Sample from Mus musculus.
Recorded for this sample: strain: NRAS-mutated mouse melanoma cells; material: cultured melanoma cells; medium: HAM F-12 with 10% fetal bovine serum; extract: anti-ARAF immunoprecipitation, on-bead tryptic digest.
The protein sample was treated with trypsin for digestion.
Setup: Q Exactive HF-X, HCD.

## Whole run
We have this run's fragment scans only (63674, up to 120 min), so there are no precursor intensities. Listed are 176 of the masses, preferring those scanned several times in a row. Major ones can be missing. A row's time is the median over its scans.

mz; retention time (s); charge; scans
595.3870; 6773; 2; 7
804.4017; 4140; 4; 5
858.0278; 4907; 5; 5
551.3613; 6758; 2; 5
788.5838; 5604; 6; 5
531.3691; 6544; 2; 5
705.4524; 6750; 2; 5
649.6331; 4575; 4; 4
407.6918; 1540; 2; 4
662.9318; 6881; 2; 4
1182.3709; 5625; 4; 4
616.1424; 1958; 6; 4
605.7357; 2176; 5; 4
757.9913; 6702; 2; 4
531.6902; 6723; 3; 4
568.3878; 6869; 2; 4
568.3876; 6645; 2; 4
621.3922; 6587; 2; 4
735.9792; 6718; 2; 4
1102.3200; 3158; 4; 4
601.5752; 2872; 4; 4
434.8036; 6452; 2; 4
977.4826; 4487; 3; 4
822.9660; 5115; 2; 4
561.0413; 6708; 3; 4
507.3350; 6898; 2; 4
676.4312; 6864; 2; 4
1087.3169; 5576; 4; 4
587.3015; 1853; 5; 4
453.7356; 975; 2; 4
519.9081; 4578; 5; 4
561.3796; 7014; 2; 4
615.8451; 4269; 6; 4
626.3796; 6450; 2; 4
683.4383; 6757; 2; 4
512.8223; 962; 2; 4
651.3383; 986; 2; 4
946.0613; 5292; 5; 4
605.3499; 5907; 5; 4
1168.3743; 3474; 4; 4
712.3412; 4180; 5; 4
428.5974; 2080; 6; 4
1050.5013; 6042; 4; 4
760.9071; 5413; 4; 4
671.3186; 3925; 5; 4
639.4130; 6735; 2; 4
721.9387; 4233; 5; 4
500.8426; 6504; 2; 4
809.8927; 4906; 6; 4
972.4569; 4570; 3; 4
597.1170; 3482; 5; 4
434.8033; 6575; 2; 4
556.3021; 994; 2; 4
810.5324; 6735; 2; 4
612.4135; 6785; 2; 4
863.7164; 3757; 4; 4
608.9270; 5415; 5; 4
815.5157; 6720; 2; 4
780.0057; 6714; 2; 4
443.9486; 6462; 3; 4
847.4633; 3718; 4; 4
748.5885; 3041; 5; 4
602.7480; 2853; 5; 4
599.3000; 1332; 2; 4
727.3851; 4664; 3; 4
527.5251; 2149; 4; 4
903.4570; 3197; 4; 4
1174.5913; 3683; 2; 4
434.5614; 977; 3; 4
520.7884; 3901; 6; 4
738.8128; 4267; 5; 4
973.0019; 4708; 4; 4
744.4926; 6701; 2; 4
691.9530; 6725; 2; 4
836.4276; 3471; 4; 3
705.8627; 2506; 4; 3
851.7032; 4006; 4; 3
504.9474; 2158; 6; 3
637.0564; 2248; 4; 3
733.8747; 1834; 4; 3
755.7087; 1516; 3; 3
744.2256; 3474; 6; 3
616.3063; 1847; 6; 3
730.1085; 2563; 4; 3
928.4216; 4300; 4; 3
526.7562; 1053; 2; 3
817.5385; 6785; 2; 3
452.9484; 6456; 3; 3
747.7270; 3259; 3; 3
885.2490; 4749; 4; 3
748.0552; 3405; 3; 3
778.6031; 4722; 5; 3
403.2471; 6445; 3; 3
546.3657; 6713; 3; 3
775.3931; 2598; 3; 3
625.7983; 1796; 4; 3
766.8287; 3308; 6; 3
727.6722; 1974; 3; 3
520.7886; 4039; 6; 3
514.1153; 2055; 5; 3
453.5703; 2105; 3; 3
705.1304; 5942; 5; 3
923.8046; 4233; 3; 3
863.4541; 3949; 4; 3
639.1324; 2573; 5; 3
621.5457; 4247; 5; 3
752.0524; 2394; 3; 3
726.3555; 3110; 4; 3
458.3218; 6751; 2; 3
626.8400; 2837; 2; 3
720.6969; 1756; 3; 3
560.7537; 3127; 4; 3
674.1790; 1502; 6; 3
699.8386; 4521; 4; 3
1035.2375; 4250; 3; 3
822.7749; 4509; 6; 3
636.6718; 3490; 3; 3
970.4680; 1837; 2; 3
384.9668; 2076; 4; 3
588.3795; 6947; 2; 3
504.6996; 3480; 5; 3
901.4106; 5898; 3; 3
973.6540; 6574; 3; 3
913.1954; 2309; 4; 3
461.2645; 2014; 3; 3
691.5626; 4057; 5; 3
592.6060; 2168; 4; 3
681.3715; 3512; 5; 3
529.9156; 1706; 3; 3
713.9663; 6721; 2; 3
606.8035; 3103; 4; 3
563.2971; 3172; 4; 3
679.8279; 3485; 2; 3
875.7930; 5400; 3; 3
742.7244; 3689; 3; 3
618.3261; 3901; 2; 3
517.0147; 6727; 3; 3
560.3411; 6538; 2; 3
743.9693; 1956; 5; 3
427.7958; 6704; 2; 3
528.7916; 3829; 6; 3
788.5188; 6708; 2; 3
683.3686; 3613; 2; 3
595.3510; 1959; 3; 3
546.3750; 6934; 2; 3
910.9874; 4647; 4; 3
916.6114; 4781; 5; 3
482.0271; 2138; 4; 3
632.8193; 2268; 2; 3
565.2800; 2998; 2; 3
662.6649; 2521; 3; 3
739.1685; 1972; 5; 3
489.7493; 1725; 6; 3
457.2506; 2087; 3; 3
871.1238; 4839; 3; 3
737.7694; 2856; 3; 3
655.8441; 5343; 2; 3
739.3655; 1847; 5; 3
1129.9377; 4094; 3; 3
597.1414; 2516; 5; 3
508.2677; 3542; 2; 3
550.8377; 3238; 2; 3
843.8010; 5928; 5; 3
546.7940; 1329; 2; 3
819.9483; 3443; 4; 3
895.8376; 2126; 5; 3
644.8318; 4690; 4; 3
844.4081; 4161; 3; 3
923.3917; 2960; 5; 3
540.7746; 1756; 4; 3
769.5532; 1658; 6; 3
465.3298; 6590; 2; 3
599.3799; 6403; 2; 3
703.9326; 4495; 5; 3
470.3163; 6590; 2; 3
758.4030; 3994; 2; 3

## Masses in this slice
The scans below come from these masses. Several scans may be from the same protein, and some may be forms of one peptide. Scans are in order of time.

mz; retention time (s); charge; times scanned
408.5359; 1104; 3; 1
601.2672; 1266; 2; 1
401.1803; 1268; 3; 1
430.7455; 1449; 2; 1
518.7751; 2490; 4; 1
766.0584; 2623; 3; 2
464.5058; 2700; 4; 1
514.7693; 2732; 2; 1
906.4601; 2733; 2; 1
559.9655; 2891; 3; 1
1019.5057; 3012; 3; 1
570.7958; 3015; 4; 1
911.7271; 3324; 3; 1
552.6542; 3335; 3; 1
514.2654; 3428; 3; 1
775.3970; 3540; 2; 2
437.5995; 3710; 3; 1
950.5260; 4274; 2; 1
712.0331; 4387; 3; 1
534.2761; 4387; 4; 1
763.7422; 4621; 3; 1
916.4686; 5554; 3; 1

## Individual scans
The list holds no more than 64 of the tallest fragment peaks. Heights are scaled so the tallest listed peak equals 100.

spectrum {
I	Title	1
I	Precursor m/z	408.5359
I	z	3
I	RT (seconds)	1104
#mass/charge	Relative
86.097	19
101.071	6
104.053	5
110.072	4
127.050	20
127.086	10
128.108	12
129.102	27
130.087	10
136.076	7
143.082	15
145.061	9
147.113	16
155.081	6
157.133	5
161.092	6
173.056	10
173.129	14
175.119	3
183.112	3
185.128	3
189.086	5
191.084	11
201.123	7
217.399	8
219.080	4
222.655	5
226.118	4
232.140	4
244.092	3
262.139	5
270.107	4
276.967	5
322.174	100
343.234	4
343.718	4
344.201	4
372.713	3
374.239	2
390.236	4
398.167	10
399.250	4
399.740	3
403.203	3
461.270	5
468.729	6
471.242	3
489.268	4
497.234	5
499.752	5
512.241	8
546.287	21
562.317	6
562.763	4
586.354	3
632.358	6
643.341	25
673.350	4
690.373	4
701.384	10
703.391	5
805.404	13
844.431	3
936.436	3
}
Leading candidate: VTSMDQTAKDK
How sure: firm, 99%
Other contenders: n/a
Peak assignments: y1-H2O = 129.102, y1 = 147.113, a2 = 173.129, y7 = 805.404, y1-NH3 = 130.087, y9 2+ = 512.241, b2 = 201.123, y8 2+ = 468.729, y5 = 562.317, immonium Q = 101.071, y2 = 262.139, y4 = 461.270, immonium M = 104.053, y3 = 390.236, y6 = 690.373, y6-NH3 = 673.350, y10 2+ = 562.763, y8 = 936.436, b2-H2O = 183.112, y7 2+ = 403.203

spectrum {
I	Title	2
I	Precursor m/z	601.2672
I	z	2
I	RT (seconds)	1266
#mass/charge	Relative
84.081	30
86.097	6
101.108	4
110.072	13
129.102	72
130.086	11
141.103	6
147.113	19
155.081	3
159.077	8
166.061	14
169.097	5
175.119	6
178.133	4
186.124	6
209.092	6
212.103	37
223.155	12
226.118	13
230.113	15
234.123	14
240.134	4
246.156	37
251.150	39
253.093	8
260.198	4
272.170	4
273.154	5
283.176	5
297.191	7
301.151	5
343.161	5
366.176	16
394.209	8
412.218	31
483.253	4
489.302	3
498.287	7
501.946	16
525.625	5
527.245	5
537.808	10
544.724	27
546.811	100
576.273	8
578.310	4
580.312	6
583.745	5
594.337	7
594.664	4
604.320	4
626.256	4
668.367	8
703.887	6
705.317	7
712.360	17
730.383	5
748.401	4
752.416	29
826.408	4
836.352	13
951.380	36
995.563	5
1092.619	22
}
Leading candidate: LHDMEASGDAR
How sure: firm, 99%
Other contenders: n/a
Peak assignments: b2 = 251.150, y2 = 246.156, y9 = 951.380, y10 2+ = 544.724, b3 = 366.176, y8 = 836.352, immonium H = 110.072, a2 = 223.155, y6 = 576.273, y7 = 705.317, immonium L/I = 86.097, y1 = 175.119, b5 = 626.256
Another precursor seems to contribute: ASAAPAKDPPARTAPGPTK [z=3] - y1 = 147.113, b2 = 159.077, b3 = 230.113, b4 = 301.151, b8 = 712.360, y10 = 995.563, y11 = 1092.619

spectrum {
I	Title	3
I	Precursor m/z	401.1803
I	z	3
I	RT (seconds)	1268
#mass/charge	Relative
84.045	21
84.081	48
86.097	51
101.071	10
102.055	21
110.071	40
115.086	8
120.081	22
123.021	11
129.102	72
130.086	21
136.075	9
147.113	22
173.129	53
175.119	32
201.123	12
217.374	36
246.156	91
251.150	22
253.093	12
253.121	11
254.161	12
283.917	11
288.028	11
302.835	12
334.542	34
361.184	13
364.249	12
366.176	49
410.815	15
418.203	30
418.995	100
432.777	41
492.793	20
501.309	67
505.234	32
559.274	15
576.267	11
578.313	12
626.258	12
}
Same neutral mass as scan 2, at another charge and at about the same time. Recurring here: that scan's b2, b3, b5, y1, y2 and y6.
Leading candidate: LHDMEASGDAR
How sure: firm, 99%
Other contenders: n/a
Peak assignments: y2 = 246.156, immonium L/I = 86.097, b3 = 366.176, immonium H = 110.071, y5 = 505.234, y1 = 175.119, y4 = 418.203, b2 = 251.150, immonium E = 102.055, immonium E-H2O = 84.045, y3 = 361.184, b5 = 626.258, y6 = 576.267, y5 2+ = 253.121

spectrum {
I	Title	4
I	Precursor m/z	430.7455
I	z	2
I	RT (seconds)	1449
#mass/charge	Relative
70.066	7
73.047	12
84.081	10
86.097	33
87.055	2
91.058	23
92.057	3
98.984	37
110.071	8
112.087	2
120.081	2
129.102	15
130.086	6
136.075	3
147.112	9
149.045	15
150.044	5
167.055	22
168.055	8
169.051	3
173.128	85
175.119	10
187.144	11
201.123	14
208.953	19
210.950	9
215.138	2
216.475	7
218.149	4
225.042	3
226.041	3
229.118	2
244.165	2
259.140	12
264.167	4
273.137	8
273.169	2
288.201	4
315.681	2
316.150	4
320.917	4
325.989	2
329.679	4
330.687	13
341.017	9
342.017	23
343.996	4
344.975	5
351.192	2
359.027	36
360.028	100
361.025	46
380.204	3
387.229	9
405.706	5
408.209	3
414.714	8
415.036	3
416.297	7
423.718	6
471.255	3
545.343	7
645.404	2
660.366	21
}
Leading candidate: SLDEKLR
How sure: firm, 99%
Other contenders: n/a
Peak assignments: a2 = 173.128, immonium L/I = 86.097, y5 = 660.366, b2 = 201.123, y5 2+ = 330.687, immonium K-NH3 = 84.081, y1 = 175.119, y6 2+ = 387.229, y3 = 416.297, y4 = 545.343, y2 = 288.201, y4-H2O 2+ = 264.167, b3 = 316.150, immonium R-NH3 = 112.087

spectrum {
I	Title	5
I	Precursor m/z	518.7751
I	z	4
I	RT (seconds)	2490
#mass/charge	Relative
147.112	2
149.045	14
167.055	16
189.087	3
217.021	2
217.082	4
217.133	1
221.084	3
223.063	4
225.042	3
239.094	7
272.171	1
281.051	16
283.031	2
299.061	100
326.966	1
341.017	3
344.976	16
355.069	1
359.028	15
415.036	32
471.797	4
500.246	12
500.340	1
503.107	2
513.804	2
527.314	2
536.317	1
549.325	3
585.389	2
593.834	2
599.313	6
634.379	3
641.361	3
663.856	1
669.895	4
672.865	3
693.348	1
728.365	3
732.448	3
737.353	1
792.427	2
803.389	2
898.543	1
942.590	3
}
Leading candidate: RDLDVEGTDEPIFGKKPR
How sure: good, 90%
Other contenders: n/a
Peak assignments: b4 = 500.246, b5 = 599.313, y8 2+ = 471.797, y6 = 732.448, b6 = 728.365, y8 = 942.590, y12 2+ = 672.865, y9-H2O 2+ = 527.314, y10 2+ = 593.834, y5 = 585.389, y2 = 272.171, y12-H2O 2+ = 663.856, y9 2+ = 536.317

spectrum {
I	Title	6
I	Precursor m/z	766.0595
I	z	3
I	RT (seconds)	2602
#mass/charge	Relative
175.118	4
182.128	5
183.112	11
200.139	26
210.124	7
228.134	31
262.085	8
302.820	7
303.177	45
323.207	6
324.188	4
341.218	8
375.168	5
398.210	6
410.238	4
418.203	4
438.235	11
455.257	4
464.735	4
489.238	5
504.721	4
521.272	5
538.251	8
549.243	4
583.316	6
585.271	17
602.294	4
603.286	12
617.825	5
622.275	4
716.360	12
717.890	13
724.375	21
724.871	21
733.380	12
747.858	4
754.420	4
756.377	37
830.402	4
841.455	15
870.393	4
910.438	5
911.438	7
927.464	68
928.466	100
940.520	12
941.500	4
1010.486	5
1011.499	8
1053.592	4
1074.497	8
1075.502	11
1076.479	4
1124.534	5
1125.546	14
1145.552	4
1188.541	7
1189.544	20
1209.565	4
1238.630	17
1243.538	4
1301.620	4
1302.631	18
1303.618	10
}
Leading candidate: ALQHM(+15.99)AAMSSAQIVSATAIHNK
How sure: tentative, 45%
Other contenders: ALQHMAAM(+15.99)SSAQIVSATAIHNK [tentative, 40%]
The doubt is over which residue is modified.
Peak assignments for the leading candidate: y8 = 841.455, y9 = 940.520, b21 2+ = 1075.502, y3 = 398.210, b11-H2O 2+ = 549.243, b12 2+ = 622.275, b8 = 870.393, b12 = 1243.538, y7 = 754.420, y10 = 1053.592

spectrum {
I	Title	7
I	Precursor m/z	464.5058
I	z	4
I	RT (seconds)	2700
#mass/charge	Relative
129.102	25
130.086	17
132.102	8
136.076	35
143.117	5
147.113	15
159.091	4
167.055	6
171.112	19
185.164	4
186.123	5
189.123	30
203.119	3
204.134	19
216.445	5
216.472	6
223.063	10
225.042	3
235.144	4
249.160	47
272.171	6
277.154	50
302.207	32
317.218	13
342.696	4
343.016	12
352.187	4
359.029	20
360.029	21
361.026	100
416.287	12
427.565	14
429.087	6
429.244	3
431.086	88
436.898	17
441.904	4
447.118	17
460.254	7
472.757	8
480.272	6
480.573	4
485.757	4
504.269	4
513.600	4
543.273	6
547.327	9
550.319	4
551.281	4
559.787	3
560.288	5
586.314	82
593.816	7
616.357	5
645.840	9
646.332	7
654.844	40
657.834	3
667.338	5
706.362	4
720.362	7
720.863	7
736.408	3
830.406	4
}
Leading candidate: YGIRLRAEPDHMVLGK
How sure: good, 90%
Other contenders: n/a
Peak assignments: b10 2+ = 586.314, b11 2+ = 654.844, immonium Y = 136.076, y1-H2O = 129.102, y2 = 204.134, b11 3+ = 436.898, y1-NH3 = 130.086, y1 = 147.113, y3 = 317.218, y4 = 416.287, b11-H2O 2+ = 645.840, y5 = 547.327, parent-NH3 4+ = 460.254, b12 2+ iso1 = 720.863, b12 2+ = 720.362, b11-NH3 2+ = 646.332, b8 2+ = 480.272, y2-H2O = 186.123, b13 3+ = 513.600, b12 3+ = 480.573, y6 2+ = 342.696

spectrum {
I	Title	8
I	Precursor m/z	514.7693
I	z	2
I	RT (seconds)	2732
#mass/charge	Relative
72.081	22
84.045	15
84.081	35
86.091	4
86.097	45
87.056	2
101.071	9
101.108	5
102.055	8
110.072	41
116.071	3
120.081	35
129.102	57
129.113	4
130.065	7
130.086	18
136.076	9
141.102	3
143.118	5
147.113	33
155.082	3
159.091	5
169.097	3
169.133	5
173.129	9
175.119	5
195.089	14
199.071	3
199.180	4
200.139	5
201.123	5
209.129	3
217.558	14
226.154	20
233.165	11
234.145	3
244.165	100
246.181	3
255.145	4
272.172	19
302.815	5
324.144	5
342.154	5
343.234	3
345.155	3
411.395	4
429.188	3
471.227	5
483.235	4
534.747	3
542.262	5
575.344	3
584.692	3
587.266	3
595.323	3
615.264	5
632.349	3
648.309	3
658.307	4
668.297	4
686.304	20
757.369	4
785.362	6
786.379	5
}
Leading candidate: HGFSWAVPK
How sure: firm, 99%
Other contenders: n/a
Peak assignments: y2 = 244.165, y1-H2O = 129.102, immonium H = 110.072, immonium F = 120.081, immonium K-NH3 = 84.081, y1 = 147.113, immonium V = 72.081, y2-H2O = 226.154, b6 = 686.304, y1-NH3 = 130.086, b2 = 195.089, immonium K = 101.108, b3-H2O = 324.144, b3 = 342.154, b5 = 615.264, immonium W = 159.091, a6 = 658.307, b6-H2O = 668.297, y3 = 343.234, b4 = 429.188, internal SWA = 345.155

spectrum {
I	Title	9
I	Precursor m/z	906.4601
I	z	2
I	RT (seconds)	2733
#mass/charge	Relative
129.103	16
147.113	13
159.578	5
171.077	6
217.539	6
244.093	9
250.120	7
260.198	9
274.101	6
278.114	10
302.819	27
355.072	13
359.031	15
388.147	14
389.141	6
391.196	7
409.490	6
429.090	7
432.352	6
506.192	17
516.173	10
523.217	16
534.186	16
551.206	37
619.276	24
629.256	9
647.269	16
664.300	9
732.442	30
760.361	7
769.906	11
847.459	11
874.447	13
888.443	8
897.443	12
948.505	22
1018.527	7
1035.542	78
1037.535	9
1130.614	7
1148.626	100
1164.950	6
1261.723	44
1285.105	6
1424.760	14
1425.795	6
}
Leading candidate: GSENYILSTDTRSQLK
How sure: firm, 99%
Other contenders: n/a
Peak assignments: y10 = 1148.626, y9 = 1035.542, y11 = 1261.723, b5 = 551.206, y6 = 732.442, y8 = 948.505, b5-NH3 = 534.186, y1-H2O = 129.103, a5 = 523.217, b6-NH3 = 647.269, y12 = 1424.760, b4 = 388.147, y1 = 147.113, parent-H2O 2+ = 897.443, y13 2+ = 769.906, y7 = 847.459, internal NY = 278.114, b6 = 664.300, internal EN = 244.093, y2 = 260.198, y10-H2O = 1130.614, y9-NH3 = 1018.527, b7-NH3 = 760.361, internal NY-CO = 250.120, internal NYI = 391.196, b3 = 274.101

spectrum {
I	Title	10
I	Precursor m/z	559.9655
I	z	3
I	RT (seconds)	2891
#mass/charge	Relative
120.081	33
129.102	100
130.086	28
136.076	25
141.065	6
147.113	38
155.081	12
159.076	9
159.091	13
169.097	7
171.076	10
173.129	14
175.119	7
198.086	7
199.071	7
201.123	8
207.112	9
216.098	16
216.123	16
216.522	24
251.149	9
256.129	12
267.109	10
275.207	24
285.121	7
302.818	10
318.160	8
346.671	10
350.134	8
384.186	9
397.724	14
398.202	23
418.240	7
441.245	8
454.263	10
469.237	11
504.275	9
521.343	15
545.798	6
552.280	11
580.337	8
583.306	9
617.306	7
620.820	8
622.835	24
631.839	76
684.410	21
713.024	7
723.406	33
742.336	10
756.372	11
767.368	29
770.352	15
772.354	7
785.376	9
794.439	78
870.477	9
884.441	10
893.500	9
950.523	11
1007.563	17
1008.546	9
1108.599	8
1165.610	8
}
Leading candidate: QSSLPGTGGVASDFVKK
How sure: firm, 99%
Other contenders: n/a
Peak assignments: y1-H2O = 129.102, y7 = 794.439, y13 2+ = 631.839, y1 = 147.113, y6 = 723.406, immonium F = 120.081, b9-H2O = 767.368, y1-NH3 = 130.086, y13-H2O 2+ = 622.835, y2 = 275.207, b4-H2O = 398.202, y10 = 1007.563, b2 = 216.098, y4 = 521.343, y7 2+ = 397.724, internal SL-CO = 173.129, internal PGT = 256.129, internal PG = 155.081, y9 = 950.523, internal PGTGGV = 469.237, b6-H2O = 552.280, b10 = 884.441, y12 2+ = 583.306, y8 = 893.500, b9 = 785.376, internal GT = 159.076, y10 2+ = 504.275, y12 = 1165.610, internal SL = 201.123, internal SDF = 350.134, y11 = 1108.599, b2-NH3 = 199.071, b3-H2O = 285.121, b2-H2O = 198.086, internal GT-H2O = 141.065, y11-H2O 2+ = 545.798

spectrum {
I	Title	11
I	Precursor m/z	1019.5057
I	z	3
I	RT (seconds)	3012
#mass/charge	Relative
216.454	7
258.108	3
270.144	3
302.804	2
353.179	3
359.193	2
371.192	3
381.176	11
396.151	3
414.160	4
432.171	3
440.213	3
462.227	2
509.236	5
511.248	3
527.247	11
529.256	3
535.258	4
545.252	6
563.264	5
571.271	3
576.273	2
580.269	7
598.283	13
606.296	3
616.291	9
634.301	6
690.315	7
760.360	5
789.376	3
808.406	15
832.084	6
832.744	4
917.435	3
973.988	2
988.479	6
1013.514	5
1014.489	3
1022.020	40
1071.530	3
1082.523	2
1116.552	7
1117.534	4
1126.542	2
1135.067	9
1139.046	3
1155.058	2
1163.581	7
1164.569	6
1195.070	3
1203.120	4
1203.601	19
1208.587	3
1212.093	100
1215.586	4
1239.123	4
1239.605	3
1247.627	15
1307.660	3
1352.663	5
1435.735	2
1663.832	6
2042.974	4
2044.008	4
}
Leading candidate: SSTSSLAPGPEPGPQPTLHVQAQVNNSNNK
How sure: firm, 99%
Other contenders: n/a
Peak assignments: y23 2+ = 1212.093, y19 2+ = 1022.020, y23-NH3 2+ = 1203.601, y24 2+ = 1247.627, internal PGPE = 381.176, b7-H2O = 616.291, y21 2+ = 1135.067, y6 = 690.315, y22 2+ = 1163.581, y10 = 1116.552, b6-H2O = 545.252, y9 = 988.479, y15 = 1663.832, b7 = 634.301, parent-H2O 3+ = 1013.514, b6 = 563.264, y12 = 1352.663, y23-H2O 2+ = 1203.120, y24-NH3 2+ = 1239.123, y11 = 1215.586, y8 = 917.435, b3-H2O = 258.108, y7 = 789.376, b5-H2O = 432.171, b11 = 1014.489, y4 = 462.227, internal SSLA = 359.193, y5 = 576.273, y21-NH3 2+ = 1126.542, y22-NH3 2+ = 1155.058

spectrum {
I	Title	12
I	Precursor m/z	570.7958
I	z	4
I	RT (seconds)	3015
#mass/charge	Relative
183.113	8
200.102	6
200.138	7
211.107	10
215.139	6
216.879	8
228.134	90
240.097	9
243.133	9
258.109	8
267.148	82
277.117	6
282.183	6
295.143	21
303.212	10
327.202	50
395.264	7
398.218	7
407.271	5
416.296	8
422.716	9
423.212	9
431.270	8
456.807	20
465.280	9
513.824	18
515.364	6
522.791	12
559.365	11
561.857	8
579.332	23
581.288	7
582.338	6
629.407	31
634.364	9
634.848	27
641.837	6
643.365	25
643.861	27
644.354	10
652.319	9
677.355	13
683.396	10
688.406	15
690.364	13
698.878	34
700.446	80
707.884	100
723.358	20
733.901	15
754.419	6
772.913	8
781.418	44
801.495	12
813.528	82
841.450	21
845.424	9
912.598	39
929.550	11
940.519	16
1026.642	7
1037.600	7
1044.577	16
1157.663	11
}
Leading candidate: ALQHMAAMSSAQIVSATAIHNK
How sure: good, 90%
Other contenders: n/a
Peak assignments: y8 = 841.450, b7 = 723.358, y9 = 940.519, y6 = 683.396, b6 = 652.319, y3 = 398.218, b5 = 581.288, y5 = 582.338, y7 = 754.419
Another precursor seems to contribute: LNVLANVIRK [z=2] - b2 = 228.134, y2 = 303.212, b3 = 327.202, y3 = 416.296, y4 = 515.364, y5 = 629.407, y6 = 700.446, y7 = 813.528, y8 = 912.598, y9 = 1026.642

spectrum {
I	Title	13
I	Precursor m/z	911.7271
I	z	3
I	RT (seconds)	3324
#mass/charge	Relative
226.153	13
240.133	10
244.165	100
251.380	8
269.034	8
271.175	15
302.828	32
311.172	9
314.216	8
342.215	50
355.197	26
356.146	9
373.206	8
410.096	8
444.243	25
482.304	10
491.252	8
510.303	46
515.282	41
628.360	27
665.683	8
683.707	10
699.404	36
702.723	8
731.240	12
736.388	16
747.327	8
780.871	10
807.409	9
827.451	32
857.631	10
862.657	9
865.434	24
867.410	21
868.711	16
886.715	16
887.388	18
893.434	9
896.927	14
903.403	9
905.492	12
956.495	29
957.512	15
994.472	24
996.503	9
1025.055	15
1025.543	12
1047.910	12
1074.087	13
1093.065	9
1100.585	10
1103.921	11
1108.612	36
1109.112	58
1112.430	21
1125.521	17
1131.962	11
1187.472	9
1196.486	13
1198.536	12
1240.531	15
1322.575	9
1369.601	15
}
Leading candidate: KAAAPAPEEEMDEC(+305.07)EQALAAEPK
How sure: good, 90%
Other contenders: n/a
Peak assignments: y2 = 244.165, b4 = 342.215, b6 = 510.303, y5 = 515.282, y7 = 699.404, y8 = 827.451, y9 = 956.495, y6 = 628.360, y3-H2O = 355.197, y4 = 444.243, b10 = 994.472, b9 = 865.434, y17 2+ = 1112.430, b11 = 1125.521, b8 = 736.388, b12 = 1240.531, b3 = 271.175, b13 = 1369.601, y19 2+ = 1196.486, y2-H2O = 226.153, y17-NH3 2+ = 1103.921, a6 = 482.304, internal AAP = 240.133, y19-H2O 2+ = 1187.472, internal PEE = 356.146, internal AAAP = 311.172, y3 = 373.206, a4 = 314.216, y11 2+ = 747.327

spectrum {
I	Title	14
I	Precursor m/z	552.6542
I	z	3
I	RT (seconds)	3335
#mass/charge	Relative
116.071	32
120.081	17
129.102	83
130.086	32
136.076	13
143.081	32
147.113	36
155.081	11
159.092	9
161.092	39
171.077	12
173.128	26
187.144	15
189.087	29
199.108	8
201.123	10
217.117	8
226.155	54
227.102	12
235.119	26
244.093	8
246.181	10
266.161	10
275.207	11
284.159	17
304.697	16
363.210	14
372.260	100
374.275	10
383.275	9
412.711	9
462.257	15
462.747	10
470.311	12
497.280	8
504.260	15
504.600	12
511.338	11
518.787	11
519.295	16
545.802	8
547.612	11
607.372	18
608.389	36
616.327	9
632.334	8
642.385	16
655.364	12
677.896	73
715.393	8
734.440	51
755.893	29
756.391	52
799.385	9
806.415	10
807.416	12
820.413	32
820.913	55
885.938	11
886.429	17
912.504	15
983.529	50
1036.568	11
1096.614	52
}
Leading candidate: STIALRLWVEDPKK
How sure: firm, 99%
Other contenders: n/a
Peak assignments: y3 = 372.260, y1-H2O = 129.102, y11 2+ = 677.896, y12 2+ = 734.440, a2 = 161.092, y1 = 147.113, y1-NH3 = 130.086, b2 = 189.087, b3-H2O = 284.159, b6 = 642.385, b2-H2O = 171.077, y2 = 275.207, y5 = 616.327, immonium W = 159.092, internal LRL = 383.275, y6 = 715.393

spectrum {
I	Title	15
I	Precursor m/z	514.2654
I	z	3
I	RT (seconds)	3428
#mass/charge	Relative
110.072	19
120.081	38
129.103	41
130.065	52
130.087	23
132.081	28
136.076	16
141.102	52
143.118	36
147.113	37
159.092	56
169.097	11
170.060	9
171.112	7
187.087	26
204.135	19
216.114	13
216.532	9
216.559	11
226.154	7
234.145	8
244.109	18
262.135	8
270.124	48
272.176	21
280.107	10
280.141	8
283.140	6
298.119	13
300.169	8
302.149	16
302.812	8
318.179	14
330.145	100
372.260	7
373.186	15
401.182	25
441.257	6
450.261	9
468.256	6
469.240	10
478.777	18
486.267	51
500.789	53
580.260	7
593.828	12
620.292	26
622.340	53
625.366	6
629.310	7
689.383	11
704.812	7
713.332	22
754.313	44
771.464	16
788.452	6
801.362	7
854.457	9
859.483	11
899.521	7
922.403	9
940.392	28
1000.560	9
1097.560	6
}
Leading candidate: (-17.03)-QWGWTQGRWPKK
How sure: firm, 99%
Other contenders: n/a
Peak assignments: immonium W = 159.092, y8 2+ = 500.789, y10 2+ = 622.340, a2 = 270.124, y1-H2O = 129.103, y1 = 147.113, y1-NH3 = 130.087, y6 = 771.464, b2 = 298.119, y9 2+ = 593.828, b2-H2O = 280.107, y7 2+ = 450.261, y3 = 372.260, y7 = 899.521

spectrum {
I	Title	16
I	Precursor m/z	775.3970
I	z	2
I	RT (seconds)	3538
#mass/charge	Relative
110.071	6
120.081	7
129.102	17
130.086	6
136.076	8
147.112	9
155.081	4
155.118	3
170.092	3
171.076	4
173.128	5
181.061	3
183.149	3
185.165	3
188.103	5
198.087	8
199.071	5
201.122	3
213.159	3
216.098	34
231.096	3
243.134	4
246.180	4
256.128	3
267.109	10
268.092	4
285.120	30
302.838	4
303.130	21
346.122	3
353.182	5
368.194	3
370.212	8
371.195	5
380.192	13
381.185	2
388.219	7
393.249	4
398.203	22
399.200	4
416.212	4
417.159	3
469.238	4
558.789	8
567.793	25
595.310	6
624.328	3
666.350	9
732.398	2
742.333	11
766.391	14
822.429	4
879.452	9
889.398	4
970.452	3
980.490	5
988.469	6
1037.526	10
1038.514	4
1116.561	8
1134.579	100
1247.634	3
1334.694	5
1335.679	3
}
Compared with scan 10, the neutral mass is about 128.10 Da lighter. Recurring here: scan 10's b2 and y1. Shifted by that mass: that scan's y4 to 393.249 (y3 here), y6 to 595.310 (y5 here), y7 to 666.350 (y6 here), y9 to 822.429 (y8 here), y10 to 879.452 (y9 here).
Leading candidate: QSSLPGTGGVASDFVK
How sure: firm, 98%
Other contenders: n/a
Peak assignments: y12 = 1134.579, b2 = 216.098, b3-H2O = 285.120, y12 2+ = 567.793, b4-H2O = 398.203, b3 = 303.130, y1-H2O = 129.102, parent-H2O 2+ = 766.391, y11 = 1037.526, y9 = 879.452, y1 = 147.112, y6 = 666.350, y12-H2O = 1116.561, b2-H2O = 198.087, y12-H2O 2+ = 558.789, a4 = 388.219, immonium F = 120.081, y1-NH3 = 130.086, y5 = 595.310, b2-NH3 = 199.071, a2 = 188.103, y14 = 1334.694, internal SL-CO = 173.128, y8 = 822.429, internal PG = 155.081, b4 = 416.212, internal PGTGGV = 469.238, y2 = 246.180, y3 = 393.249, internal PGT = 256.128, y13 2+ = 624.328, internal SL = 201.122

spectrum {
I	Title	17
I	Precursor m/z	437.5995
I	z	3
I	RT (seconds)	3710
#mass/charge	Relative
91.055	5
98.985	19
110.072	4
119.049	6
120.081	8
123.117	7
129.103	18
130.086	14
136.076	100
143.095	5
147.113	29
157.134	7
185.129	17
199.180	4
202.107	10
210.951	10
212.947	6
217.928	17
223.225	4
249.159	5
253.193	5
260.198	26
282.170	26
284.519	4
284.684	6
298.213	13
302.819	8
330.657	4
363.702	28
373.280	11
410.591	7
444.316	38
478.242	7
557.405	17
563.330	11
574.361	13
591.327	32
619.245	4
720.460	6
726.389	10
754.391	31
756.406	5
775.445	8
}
Leading candidate: YSRALYLALLK
How sure: firm, 99%
Other contenders: n/a
Peak assignments: immonium Y = 136.076, y4 = 444.316, b5 = 591.327, b6 = 754.391, y1 = 147.113, y2 = 260.198, y1-H2O = 129.103, internal AL = 185.129, y5 = 557.405, y1-NH3 = 130.086, y10 2+ = 574.361, internal LAL = 298.213, y3 = 373.280, a5 = 563.330, internal AL-CO = 157.134, b4 = 478.242, y6 = 720.460

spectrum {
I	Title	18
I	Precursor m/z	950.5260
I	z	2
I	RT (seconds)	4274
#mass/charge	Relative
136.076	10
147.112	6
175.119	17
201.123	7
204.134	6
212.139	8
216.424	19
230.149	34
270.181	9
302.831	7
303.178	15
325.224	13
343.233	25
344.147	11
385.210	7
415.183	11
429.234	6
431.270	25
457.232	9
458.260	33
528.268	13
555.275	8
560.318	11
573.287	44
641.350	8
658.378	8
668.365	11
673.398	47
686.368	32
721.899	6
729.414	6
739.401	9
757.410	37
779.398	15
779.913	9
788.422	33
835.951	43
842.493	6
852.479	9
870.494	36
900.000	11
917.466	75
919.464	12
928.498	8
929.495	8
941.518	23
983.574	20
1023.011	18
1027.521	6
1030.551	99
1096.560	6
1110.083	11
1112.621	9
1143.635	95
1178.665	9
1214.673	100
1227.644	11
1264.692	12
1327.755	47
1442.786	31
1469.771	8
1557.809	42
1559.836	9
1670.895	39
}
Leading candidate: TKLDDLALLEDLEKQR
How sure: firm, 99%
Other contenders: n/a
Peak assignments: y10 = 1214.673, y8 = 1030.551, y9 = 1143.635, y7 = 917.466, y5 = 673.398, y11 = 1327.755, b5 = 573.287, y14 2+ = 835.951, y13 = 1557.809, y14 = 1670.895, b7 = 757.410, b8 = 870.494, b2 = 230.149, b4 = 458.260, y6 = 788.422, b6 = 686.368, y12 = 1442.786, b3 = 343.233, y3 = 431.270, parent-H2O 2+ = 941.518, b9 = 983.574, y1 = 175.119, y2 = 303.178, b3-H2O = 325.224, b11 = 1227.644, b6-H2O = 668.365, y4 = 560.318, y15 2+ = 900.000, internal LDD = 344.147, internal DDLA = 415.183, b8-H2O = 852.479, b7-H2O = 739.401, b10 = 1112.621, a6 = 658.378, b5-H2O = 555.275, b2-H2O = 212.139, b13 = 1469.771, y12 2+ = 721.899, a8 = 842.493, a7 = 729.414

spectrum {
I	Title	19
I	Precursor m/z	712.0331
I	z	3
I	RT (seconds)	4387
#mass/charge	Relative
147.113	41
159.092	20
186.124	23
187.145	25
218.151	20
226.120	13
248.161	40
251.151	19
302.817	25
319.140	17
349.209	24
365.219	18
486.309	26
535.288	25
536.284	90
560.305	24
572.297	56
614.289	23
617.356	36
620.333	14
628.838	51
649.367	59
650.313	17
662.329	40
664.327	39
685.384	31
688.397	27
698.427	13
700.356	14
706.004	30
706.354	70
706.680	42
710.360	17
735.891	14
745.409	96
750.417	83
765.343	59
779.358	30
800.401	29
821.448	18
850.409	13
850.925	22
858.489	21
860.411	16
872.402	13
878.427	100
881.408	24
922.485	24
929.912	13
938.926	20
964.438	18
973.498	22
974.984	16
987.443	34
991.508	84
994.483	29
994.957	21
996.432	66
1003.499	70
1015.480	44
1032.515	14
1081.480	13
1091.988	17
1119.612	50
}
Leading candidate: KGTFTDDLHKLVDEWTTK
How sure: firm, 99%
Other contenders: n/a
Peak assignments: b8 = 878.427, y8 = 991.508, y17 2+ = 1003.499, parent-NH3 3+ = 706.354, b7 = 765.343, b10 2+ = 572.297, b11 2+ = 628.838, y9 = 1119.612, b9 = 1015.480, y1 = 147.113, y2 = 248.161, y5 = 664.327, y11 2+ = 685.384, y6 = 779.358, b17 2+ = 994.483, b14 2+ = 800.401, b5 = 535.288, y9 2+ = 560.305, y3 = 349.209, b2 = 186.124, y14 2+ = 850.925, y8-H2O = 973.498, immonium W = 159.092, internal LH = 251.151, b6 = 650.313, y16 2+ = 974.984, b8-H2O = 860.411, b13 2+ = 735.891, b11-NH3 2+ = 620.333

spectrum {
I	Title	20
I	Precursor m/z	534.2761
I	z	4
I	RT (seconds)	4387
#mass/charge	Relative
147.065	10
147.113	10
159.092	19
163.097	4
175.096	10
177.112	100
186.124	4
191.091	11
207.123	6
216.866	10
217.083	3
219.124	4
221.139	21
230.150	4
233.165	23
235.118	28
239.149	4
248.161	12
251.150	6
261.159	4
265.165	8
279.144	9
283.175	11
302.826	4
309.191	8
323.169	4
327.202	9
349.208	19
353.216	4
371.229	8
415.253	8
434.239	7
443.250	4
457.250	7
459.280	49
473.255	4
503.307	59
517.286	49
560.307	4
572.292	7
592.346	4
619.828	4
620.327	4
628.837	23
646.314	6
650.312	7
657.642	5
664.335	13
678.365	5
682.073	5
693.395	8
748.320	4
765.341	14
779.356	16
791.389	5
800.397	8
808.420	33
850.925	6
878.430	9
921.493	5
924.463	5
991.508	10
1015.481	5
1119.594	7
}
The same neutral mass as scan 19, in a different charge state and at about the same time. Recurring here: that scan's y2, y3, y5, y6, y8, y9, y9 2+ and y14 2+.
Leading candidate: KGTFTDDLHKLVDEWTTK
How sure: firm, 99%
Other contenders: n/a
Peak assignments: b11 2+ = 628.837, immonium W = 159.092, y3 = 349.208, y6 = 779.356, b7 = 765.341, y5 = 664.335, y2 = 248.161, y1 = 147.113, y8 = 991.508, b8 = 878.430, b14 2+ = 800.397, y9 = 1119.594, y11 3+ = 457.250, b10 2+ = 572.292, b6 = 650.312, b4 = 434.239, y14 2+ = 850.925, y5-H2O = 646.314, b12 2+ = 678.365, b9 = 1015.481, y15 2+ = 924.463, b14-H2O 2+ = 791.389, b7-NH3 = 748.320, b11-NH3 2+ = 620.327, b11-H2O 2+ = 619.828, b2 = 186.124, y9 2+ = 560.307, y2-H2O = 230.150

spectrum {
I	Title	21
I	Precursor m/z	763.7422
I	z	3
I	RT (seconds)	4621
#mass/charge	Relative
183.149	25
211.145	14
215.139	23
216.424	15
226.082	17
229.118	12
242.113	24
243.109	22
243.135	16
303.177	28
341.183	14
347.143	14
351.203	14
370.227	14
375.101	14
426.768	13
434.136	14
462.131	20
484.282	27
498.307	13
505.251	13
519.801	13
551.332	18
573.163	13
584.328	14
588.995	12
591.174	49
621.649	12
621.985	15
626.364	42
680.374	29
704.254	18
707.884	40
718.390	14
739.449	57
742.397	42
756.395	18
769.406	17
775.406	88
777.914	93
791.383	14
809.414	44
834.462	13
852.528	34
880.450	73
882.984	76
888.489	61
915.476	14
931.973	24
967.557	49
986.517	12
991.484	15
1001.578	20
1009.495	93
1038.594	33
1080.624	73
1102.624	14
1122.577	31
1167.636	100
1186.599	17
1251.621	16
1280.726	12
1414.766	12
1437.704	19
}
Leading candidate: RLVEQLLDAEIEAEEFTRK
How sure: firm, 99%
Other contenders: n/a
Peak assignments: b10 = 1167.636, y8 = 1009.495, y7 = 880.450, b6 = 739.449, b8 = 967.557, y6 = 809.414, b5 = 626.364, b7 = 852.528, b9 = 1038.594, y9 = 1122.577, y5 = 680.374, b8 2+ = 484.282, internal EI-CO = 215.139, y4 = 551.332, internal EI = 243.135, y10 = 1251.621, y8-H2O = 991.484, b6 2+ = 370.227, b10 2+ = 584.328, b7 2+ = 426.768, b4 = 498.307, b9 2+ = 519.801, y8 2+ = 505.251, b11 = 1280.726, internal VE = 229.118

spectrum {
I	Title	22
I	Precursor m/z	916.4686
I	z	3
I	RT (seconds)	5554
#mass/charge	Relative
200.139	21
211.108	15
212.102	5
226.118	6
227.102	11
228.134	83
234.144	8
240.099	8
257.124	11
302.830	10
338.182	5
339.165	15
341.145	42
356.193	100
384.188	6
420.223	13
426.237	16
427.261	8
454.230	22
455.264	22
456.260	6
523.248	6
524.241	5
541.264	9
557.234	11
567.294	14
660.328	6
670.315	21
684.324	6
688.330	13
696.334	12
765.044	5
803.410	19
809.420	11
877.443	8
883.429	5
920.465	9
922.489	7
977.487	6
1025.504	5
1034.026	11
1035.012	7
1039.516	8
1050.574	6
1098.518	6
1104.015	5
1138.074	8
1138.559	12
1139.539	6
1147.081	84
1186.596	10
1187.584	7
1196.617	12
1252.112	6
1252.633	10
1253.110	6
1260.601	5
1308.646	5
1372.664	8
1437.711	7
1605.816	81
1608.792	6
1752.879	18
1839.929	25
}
Leading candidate: VQQVPENISFPAEEEKILEFWSK
How sure: firm, 99%
Other contenders: n/a
Peak assignments: b3 = 356.193, y19 2+ = 1147.081, b2 = 228.134, y13 = 1605.816, internal PEN = 341.145, y15 = 1839.929, b4 = 455.264, internal QVPE = 454.230, a2 = 200.139, y13 2+ = 803.410, y14 = 1752.879, b2-NH3 = 211.108, b3-NH3 = 339.165, y4 = 567.294, internal PENISF = 688.330, y3 = 420.223, y19-NH3 2+ = 1138.559, y5 = 696.334, y20 2+ = 1196.617, internal QQ = 257.124, y6 = 809.420, internal PE = 227.102, y17 2+ = 1034.026, internal PENIS = 541.264, y15 2+ = 920.465, y19-H2O 2+ = 1138.074, y2 = 234.144, y20-H2O 2+ = 1187.584, y7 = 922.489, y11 = 1437.711, b9-H2O = 977.487, y21-NH3 2+ = 1252.112, internal PAEEEK = 684.324, b3-H2O = 338.182, y17-NH3 2+ = 1025.504

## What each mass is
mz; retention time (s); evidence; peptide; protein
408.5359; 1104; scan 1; VTSMDQTAKDK; a variant or close relative of Tead1
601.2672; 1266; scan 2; LHDMEASGDAR; Wnk2
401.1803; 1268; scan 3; LHDMEASGDAR; Wnk2
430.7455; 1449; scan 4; SLDEKLR; Wnk2
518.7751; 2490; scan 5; RDLDVEGTDEPIFGKKPR; Mtrex
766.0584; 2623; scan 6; ALQHM(+15.99)AAMSSAQIVSATAIHNK (site uncertain); Tead1
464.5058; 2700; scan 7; YGIRLRAEPDHMVLGK; Iars1
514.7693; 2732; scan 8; HGFSWAVPK; Dlc1
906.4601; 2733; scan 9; GSENYILSTDTRSQLK; Taf4b
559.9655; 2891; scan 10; QSSLPGTGGVASDFVKK; Wnk2
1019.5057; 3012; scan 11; SSTSSLAPGPEPGPQPTLHVQAQVNNSNNK; Wnk2
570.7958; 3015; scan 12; ALQHMAAMSSAQIVSATAIHNK; Tead1
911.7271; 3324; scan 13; KAAAPAPEEEMDEC(+305.07)EQALAAEPK; Eef1g
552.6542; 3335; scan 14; STIALRLWVEDPKK; Wnk2
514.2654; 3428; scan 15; (-17.03)-QWGWTQGRWPKK; Rpl17
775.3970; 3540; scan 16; QSSLPGTGGVASDFVK; Wnk2
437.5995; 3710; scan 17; YSRALYLALLK; Taf4b
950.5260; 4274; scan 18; TKLDDLALLEDLEKQR; Prp4k
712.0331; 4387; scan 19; KGTFTDDLHKLVDEWTTK; Wnk2
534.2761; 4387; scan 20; KGTFTDDLHKLVDEWTTK; Wnk2
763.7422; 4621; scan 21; RLVEQLLDAEIEAEEFTRK; Taf4b
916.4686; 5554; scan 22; VQQVPENISFPAEEEKILEFWSK; Iars1

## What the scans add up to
- Scans 1, 6 and 12: 2 peptides of Transcriptional enhancer factor TEF-1 (Tead1, P30051) or of its close relatives.
- Scans 2, 3, 4, 10, 11, 14, 16, 19 and 20: 7 peptides of Serine/threonine-protein kinase WNK2 (Wnk2, Q3UH66). These scans cover residues 472-485, 1507-1513, 1768-1784, 2026-2073 and 2093-2103 of its 2149 residues.
- Scans 7 and 22: 2 peptides of Isoleucine--tRNA ligase, cytoplasmic (Iars1, Q8BU30). These scans cover residues 2-24 and 888-903 of its 1262 residues.
- Scans 9, 17 and 21: 3 peptides of Transcription initiation factor TFIID subunit 4B (Taf4b, G5E8Z2). These scans cover residues 287-305, 701-716 and 840-850 of its 850 residues.